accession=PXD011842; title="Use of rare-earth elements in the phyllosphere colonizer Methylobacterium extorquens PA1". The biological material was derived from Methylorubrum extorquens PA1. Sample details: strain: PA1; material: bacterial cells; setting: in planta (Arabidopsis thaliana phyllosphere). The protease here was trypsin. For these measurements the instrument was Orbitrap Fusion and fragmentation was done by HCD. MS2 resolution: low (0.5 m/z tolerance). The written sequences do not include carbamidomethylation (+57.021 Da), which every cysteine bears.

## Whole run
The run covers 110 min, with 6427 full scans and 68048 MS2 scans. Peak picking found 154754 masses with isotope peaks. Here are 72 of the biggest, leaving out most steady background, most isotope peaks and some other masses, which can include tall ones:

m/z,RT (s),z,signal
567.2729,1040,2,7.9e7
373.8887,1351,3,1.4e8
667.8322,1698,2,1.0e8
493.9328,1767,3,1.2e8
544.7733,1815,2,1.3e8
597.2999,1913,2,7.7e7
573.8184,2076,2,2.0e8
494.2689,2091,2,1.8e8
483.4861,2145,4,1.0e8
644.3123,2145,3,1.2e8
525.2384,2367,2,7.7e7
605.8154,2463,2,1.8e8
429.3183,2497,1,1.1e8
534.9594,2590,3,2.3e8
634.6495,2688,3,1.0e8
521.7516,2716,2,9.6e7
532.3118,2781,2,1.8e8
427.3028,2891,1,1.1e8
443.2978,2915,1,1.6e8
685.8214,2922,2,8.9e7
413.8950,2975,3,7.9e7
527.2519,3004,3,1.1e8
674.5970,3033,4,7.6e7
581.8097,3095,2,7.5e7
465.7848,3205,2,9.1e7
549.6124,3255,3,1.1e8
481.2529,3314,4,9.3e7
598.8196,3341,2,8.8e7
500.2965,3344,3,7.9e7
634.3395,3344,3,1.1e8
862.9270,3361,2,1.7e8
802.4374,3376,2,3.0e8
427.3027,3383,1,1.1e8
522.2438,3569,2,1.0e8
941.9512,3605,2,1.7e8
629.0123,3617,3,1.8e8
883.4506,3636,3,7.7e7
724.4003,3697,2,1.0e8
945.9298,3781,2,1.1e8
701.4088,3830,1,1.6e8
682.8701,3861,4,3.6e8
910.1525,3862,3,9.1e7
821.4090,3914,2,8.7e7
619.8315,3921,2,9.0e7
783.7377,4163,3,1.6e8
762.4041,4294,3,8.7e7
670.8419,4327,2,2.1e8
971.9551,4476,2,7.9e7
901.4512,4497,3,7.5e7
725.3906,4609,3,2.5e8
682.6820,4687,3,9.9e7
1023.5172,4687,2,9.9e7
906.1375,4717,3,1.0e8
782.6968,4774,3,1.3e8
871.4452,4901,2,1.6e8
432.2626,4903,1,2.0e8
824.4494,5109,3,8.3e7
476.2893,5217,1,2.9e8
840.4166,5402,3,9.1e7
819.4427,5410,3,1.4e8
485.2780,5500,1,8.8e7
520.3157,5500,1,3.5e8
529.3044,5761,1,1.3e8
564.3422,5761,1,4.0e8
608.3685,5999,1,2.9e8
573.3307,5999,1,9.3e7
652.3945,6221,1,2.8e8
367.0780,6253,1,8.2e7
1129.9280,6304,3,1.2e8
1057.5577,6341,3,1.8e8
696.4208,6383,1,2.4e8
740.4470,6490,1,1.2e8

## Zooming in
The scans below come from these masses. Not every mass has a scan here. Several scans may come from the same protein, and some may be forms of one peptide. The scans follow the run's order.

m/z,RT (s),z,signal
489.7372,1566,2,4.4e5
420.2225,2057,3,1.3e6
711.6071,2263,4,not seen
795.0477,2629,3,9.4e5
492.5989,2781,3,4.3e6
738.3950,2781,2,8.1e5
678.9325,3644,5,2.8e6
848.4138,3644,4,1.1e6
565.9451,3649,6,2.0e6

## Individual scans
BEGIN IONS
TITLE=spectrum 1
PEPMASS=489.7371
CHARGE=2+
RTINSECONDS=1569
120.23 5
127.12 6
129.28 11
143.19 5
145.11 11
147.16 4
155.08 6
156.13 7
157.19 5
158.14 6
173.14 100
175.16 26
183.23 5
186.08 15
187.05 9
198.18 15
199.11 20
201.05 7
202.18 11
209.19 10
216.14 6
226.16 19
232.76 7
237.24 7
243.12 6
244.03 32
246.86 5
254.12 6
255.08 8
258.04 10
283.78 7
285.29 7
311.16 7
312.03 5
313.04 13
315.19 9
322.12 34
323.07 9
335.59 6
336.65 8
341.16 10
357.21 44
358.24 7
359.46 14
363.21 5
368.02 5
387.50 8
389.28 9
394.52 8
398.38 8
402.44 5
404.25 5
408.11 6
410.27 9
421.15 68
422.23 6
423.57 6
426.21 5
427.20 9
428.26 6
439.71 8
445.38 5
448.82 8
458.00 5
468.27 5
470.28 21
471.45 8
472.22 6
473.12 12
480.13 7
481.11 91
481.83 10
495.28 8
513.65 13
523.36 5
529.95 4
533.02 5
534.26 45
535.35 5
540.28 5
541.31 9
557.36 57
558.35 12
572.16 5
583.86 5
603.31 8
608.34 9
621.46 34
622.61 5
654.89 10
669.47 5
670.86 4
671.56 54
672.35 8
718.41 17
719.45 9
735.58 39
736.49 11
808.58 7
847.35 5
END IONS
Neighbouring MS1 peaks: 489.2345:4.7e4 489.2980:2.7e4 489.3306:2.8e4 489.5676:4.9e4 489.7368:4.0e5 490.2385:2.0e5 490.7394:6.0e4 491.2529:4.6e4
Match: DGANSLVM[Oxidation]R [99%]
Source protein: Superoxide dismutase [Cu-Zn] (KEC54_24115, A0AAX3WN25, Methylorubrum extorquens)
What each peak is: 173.14 b2; 481.11 p-H2O^2+; 421.15 y3; 534.26 y4; 735.58 y6; 621.46 y5; 322.12 y2; 244.03 b3; 175.16 y1; 226.16 b3-H2O; 718.41 y6-NH3; 736.49 y6 isotope; 145.11 a2; 341.16 b4-NH3; 427.20 b5-H2O; 719.45 y6-NH3 isotope; 541.31 b6-NH3; 603.31 y5-H2O; 155.08 b2-H2O; 216.14 a3; 158.14 y1-NH3; 422.23 y3 isotope; 535.35 y4 isotope; 622.61 y5 isotope; 540.28 b6-H2O

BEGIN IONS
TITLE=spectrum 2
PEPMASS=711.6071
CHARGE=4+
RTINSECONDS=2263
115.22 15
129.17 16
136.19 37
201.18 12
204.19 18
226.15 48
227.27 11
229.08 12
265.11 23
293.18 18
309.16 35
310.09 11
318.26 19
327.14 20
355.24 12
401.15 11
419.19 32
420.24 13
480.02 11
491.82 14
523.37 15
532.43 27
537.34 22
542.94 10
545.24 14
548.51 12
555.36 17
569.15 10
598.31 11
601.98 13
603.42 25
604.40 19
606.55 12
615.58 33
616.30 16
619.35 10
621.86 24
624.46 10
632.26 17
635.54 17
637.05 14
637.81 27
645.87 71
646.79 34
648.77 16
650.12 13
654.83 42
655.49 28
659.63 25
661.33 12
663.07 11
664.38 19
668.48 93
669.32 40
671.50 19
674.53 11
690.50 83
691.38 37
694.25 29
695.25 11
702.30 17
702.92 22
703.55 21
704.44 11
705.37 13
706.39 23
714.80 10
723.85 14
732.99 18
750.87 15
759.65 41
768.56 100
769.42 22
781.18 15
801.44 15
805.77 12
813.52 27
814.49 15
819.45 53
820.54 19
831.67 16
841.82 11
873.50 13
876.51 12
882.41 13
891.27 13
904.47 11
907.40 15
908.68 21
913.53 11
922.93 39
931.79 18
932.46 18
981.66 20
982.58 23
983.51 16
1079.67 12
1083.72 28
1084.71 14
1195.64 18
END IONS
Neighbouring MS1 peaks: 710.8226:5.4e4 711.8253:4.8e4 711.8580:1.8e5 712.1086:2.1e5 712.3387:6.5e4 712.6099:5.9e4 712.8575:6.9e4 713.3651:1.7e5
Match: EAPKEPAPAKTESAGAPQTYESAITNGK [99%]
Source protein: Superoxide dismutase [Cu-Zn] (KEC54_24115, A0AAX3WN25, Methylorubrum extorquens)
What each peak is: 768.56 b16^2+; 690.50 y7; 819.45 y8; 654.83 y12^2+; 759.65 b16-H2O^2+; 691.38 y7 isotope; 136.19 imm Y; 419.19 y4; 1083.72 y10; 532.43 y5; 603.42 y6; 982.58 y9; 706.39 b7-NH3; 537.34 b5-H2O; 318.26 y3; 204.19 y2; 931.79 b19^2+; 732.99 b15^2+; 555.36 b5; 129.17 y1-H2O; 983.51 y9 isotope; 1084.71 y10 isotope; 873.50 b9-H2O; 606.55 y11^2+; 201.18 b2; 624.46 a6

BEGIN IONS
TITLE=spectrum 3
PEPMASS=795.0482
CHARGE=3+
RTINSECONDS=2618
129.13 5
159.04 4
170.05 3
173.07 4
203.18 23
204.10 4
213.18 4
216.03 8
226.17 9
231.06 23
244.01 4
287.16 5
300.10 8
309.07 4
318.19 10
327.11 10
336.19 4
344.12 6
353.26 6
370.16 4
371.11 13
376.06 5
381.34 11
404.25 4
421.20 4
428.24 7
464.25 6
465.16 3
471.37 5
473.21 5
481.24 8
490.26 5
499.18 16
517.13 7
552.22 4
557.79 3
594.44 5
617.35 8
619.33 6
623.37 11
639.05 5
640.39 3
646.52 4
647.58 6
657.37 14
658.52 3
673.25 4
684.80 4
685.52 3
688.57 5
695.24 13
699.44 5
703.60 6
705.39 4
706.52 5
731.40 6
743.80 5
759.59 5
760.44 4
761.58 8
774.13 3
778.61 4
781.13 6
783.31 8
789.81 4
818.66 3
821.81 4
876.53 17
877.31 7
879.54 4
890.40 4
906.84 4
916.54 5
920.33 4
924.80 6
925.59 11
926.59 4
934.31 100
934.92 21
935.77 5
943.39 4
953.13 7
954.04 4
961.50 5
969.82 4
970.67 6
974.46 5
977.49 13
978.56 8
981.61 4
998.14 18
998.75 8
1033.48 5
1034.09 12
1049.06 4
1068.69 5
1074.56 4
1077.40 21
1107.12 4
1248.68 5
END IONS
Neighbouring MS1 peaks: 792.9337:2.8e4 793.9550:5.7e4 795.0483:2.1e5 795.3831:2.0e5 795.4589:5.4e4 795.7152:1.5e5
Match: TESAGAPQTYESAITN[Deamidated]GKGDSIGK [95%]
Source protein: Superoxide dismutase [Cu-Zn] (KEC54_24115, A0AAX3WN25, Methylorubrum extorquens)
What each peak is: 934.31 y18^2+; 203.18 a2; 231.06 b2; 1077.40 y22^2+; 998.14 y20^2+; 876.53 y9; 499.18 b6-H2O; 371.11 b4-H2O; 977.49 y10; 623.37 y18^3+; 381.34 y8^2+; 318.19 b3; 978.56 y10 isotope; 428.24 b5-H2O; 129.13 y1-H2O; 1248.68 y13; 404.25 y4; 213.18 b2-H2O

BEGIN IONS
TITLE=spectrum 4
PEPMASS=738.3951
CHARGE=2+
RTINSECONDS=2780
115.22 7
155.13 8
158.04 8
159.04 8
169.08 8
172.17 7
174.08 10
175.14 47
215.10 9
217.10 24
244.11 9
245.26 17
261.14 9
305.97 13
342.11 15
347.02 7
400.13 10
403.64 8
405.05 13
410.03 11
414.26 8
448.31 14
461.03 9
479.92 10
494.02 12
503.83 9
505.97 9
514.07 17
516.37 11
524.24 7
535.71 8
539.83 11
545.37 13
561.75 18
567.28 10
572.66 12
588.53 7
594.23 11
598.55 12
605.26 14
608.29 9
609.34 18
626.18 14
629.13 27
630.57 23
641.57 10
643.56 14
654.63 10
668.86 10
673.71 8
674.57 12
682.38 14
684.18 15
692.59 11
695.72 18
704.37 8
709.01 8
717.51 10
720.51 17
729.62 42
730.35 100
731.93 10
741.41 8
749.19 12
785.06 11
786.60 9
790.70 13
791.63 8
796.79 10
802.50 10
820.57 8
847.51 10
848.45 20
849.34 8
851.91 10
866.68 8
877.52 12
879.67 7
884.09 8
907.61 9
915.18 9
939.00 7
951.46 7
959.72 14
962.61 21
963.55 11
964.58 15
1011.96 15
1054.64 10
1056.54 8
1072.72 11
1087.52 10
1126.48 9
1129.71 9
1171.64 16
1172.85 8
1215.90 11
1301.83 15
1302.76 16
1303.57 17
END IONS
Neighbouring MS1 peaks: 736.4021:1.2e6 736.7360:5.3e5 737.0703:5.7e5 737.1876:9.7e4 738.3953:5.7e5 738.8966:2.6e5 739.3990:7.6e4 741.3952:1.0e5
Match: IMIRDGANSLVMR [99%]
Source protein: Superoxide dismutase [Cu-Zn] (KEC54_24115, A0AAX3WN25, Methylorubrum extorquens)
What each peak is: 730.35 p-NH3^2+; 175.14 y1; 729.62 p-H2O^2+; 217.10 a2; 962.61 y9; 245.26 b2; 1301.83 b12; 605.26 y5; 963.55 y9 isotope; 847.51 y8; 1054.64 b10-NH3; 158.04 y1-NH3; 588.53 y5-NH3

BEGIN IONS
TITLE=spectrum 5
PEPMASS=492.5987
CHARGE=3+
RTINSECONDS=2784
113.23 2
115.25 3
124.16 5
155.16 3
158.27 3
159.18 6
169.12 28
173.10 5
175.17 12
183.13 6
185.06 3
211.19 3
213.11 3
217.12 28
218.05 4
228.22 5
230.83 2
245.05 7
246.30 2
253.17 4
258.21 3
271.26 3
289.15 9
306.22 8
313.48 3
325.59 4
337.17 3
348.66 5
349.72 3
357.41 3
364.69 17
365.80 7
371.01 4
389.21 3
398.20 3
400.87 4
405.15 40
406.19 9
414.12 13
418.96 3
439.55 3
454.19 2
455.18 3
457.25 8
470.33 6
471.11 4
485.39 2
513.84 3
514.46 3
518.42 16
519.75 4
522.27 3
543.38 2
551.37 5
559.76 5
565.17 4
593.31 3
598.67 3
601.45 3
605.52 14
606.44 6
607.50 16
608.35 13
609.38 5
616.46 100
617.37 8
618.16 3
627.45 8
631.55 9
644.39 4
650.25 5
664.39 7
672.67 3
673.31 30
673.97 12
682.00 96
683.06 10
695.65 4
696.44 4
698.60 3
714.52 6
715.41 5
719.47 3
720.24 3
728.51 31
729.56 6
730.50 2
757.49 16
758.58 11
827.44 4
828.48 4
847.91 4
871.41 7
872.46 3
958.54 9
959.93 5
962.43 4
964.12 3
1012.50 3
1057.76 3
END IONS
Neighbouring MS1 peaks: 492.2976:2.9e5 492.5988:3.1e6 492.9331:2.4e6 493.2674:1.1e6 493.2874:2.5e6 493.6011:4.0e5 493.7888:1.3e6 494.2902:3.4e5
Match: IMIRDGANSLVMR [99%]
Source protein: Superoxide dismutase [Cu-Zn] (KEC54_24115, A0AAX3WN25, Methylorubrum extorquens)
What each peak is: 616.46 y11^2+; 682.00 y12^2+; 405.15 y3; 217.12 a2; 607.50 y11-H2O^2+; 757.49 b7; 518.42 y4; 605.52 y5; 175.17 y1; 406.19 y3 isotope; 289.15 y2-NH3; 958.54 b9; 306.22 y2; 871.41 b8; 606.44 y5 isotope; 719.47 y6; 514.46 b4; 872.46 b8 isotope

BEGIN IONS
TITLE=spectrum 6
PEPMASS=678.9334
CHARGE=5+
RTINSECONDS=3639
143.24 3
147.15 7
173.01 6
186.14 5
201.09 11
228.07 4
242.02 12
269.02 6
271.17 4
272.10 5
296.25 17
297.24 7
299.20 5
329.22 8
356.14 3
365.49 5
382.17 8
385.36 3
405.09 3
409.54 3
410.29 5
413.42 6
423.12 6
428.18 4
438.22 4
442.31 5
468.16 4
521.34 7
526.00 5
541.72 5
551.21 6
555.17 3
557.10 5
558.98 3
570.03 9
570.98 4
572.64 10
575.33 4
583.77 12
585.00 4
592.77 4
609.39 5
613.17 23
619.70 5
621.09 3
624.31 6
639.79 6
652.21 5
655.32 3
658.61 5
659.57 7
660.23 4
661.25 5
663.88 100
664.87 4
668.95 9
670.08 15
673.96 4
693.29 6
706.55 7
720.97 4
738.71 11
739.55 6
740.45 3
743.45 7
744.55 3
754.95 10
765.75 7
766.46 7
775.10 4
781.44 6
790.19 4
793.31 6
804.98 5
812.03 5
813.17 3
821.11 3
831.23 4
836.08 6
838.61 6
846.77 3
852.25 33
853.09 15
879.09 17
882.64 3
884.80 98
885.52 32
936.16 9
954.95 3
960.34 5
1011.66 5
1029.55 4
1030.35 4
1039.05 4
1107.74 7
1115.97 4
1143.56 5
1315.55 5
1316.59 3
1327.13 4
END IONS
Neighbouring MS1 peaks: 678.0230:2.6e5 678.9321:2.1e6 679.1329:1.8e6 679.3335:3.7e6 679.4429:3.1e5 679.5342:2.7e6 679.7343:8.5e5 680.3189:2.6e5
Match: LSIQAGGLPPGWHGIHFHAVGDCSDTEKFEK [99%]
Source protein: Superoxide dismutase [Cu-Zn] (KEC54_24115, A0AAX3WN25, Methylorubrum extorquens)
What each peak is: 884.80 b17^2+ or y23^3+; 852.25 y22^3+; 885.52 y15^2+; 296.25 b3-H2O; 738.71 y19^3+; 201.09 b2; 572.64 y9^2+; 570.03 b6; 147.15 y1; 781.44 y6; 551.21 y4; 423.12 y3; 442.31 b4; 1315.55 y11; 1143.56 y9; 570.98 b6 isotope; 1316.59 y11 isotope

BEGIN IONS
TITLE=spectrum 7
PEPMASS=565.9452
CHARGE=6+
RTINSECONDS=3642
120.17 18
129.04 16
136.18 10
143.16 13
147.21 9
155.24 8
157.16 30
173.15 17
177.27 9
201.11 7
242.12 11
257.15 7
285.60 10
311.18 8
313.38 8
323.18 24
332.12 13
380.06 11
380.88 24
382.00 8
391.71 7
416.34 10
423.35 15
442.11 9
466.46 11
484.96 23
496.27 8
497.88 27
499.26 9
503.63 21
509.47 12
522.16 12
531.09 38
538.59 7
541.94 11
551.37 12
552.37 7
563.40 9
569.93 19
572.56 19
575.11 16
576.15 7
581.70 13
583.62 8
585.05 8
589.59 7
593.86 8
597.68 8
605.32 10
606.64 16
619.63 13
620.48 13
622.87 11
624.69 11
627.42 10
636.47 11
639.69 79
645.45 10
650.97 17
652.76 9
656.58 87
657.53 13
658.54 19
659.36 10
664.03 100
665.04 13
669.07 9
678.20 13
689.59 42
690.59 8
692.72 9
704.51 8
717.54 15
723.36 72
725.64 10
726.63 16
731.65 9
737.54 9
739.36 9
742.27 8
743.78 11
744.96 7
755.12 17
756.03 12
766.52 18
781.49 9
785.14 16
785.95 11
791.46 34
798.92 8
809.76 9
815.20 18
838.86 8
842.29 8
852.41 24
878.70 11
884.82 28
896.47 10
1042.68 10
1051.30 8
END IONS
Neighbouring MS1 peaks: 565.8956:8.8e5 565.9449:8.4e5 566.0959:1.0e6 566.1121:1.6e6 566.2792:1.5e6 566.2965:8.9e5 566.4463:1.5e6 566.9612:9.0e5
Same neutral mass as scan 6, at another charge and at about the same time. The peaks in common include that scan's b2, y1, y3, y4 and y6.
Match: LSIQAGGLPPGWHGIHFHAVGDCSDTEKFEK [98%]
Source protein: Superoxide dismutase [Cu-Zn] (KEC54_24115, A0AAX3WN25, Methylorubrum extorquens)
What each peak is: 723.36 b8-NH3; 120.17 imm F; 173.15 a2; 423.35 y3; 551.37 y4; 627.42 b7; 896.47 y7; 147.21 y1; 781.49 y6; 201.11 b2

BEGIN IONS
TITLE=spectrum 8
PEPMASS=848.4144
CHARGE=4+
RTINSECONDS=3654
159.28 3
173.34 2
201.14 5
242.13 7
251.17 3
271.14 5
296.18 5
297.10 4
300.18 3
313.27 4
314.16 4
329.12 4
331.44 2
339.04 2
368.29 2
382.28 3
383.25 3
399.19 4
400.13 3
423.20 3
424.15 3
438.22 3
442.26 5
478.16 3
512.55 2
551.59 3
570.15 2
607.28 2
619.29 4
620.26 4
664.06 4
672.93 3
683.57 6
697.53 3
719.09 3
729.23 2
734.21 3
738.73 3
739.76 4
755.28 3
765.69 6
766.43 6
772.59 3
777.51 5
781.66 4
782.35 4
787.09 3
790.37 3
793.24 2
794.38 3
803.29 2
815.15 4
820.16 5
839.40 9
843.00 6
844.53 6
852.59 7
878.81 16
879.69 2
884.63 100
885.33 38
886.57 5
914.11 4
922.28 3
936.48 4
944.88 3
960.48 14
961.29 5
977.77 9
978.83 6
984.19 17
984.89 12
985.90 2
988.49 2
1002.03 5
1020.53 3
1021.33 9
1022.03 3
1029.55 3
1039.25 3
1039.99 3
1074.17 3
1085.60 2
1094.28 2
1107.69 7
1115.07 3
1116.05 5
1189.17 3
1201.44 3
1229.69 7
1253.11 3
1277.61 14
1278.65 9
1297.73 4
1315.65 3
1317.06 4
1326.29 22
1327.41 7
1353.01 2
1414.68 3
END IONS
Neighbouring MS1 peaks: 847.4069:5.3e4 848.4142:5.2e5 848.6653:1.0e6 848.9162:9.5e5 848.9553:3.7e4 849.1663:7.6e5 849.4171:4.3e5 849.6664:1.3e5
The same neutral mass as scan 6, at another charge and at about the same time. Recurring here: that scan's b2, b4, y3 and y11.
Match: LSIQAGGLPPGWHGIHFHAVGDCSDTEKFEK [99%]
Source protein: Superoxide dismutase [Cu-Zn] (KEC54_24115, A0AAX3WN25, Methylorubrum extorquens)
What each peak is: 885.33 y15^2+ or b17^2+; 1326.29 y23^2+; 984.19 y27^3+ or b28-H2O^3+; 878.81 y23-H2O^3+ or y23-NH3^3+; 1277.61 y22^2+; 960.48 y26^3+; 1107.69 y19^2+; 201.14 b2; 442.26 b4; 423.20 y3; 1315.65 y11; 1414.68 y12

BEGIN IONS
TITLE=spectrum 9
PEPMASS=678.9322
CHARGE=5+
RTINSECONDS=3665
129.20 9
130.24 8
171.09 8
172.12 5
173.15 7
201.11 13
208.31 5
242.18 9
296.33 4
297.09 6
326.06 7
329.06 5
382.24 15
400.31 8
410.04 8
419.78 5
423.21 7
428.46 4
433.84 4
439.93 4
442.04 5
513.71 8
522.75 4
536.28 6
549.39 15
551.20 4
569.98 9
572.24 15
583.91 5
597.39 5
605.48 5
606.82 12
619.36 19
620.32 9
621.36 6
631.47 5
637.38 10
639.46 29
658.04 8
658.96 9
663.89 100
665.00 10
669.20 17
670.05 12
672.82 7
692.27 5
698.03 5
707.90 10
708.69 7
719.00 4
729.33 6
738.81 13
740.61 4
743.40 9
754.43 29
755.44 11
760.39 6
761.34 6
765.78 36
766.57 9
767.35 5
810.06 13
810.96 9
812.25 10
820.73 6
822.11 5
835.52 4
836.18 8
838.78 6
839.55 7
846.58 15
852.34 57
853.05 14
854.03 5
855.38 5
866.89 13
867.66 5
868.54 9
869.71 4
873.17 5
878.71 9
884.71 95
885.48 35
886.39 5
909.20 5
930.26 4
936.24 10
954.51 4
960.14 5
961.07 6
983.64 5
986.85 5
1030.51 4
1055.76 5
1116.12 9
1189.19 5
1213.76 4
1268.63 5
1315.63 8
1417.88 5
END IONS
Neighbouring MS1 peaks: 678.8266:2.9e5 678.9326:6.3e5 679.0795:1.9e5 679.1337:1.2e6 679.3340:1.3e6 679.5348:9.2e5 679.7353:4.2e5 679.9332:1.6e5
Same neutral mass as scan 7, in a different charge state and at about the same time. Recurring here: that scan's b2, y3 and y4.
Match: LSIQAGGLPPGWHGIHFHAVGDCSDTEKFEK [99%]
Source protein: Superoxide dismutase [Cu-Zn] (KEC54_24115, A0AAX3WN25, Methylorubrum extorquens)
What each peak is: 884.71 y23^3+ or b17^2+; 852.34 y22^3+; 572.24 y9^2+; 201.11 b2; 738.81 y19^3+; 707.90 y12^2+; 129.20 y1-H2O; 743.40 y13^2+ or b15^2+; 658.04 b13^2+; 1315.63 y11; 173.15 a2; 423.21 y3; 740.61 b8; 551.20 y4

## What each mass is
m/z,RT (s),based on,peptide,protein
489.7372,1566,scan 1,DGANSLVM[Oxidation]R,Superoxide dismutase [Cu-Zn] (A0AAX3WN25)
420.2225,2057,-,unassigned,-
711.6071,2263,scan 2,EAPKEPAPAKTESAGAPQTYESAITNGK,Superoxide dismutase [Cu-Zn] (A0AAX3WN25)
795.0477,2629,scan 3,TESAGAPQTYESAITN[Deamidated]GKGDSIGK,Superoxide dismutase [Cu-Zn] (A0AAX3WN25)
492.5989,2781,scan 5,IMIRDGANSLVMR,Superoxide dismutase [Cu-Zn] (A0AAX3WN25)
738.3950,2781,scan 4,IMIRDGANSLVMR,Superoxide dismutase [Cu-Zn] (A0AAX3WN25)
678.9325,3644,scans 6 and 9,LSIQAGGLPPGWHGIHFHAVGDCSDTEKFEK,Superoxide dismutase [Cu-Zn] (A0AAX3WN25)
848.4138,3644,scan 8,LSIQAGGLPPGWHGIHFHAVGDCSDTEKFEK,Superoxide dismutase [Cu-Zn] (A0AAX3WN25)
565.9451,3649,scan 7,LSIQAGGLPPGWHGIHFHAVGDCSDTEKFEK,Superoxide dismutase [Cu-Zn] (A0AAX3WN25)

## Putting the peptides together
- Scans 1, 2, 3, 4, 5, 6, 7, 8 and 9: 5 peptides of Superoxide dismutase [Cu-Zn] (KEC54_24115, A0AAX3WN25, Methylorubrum extorquens). These scans cover residues 37-114 of its 201 residues.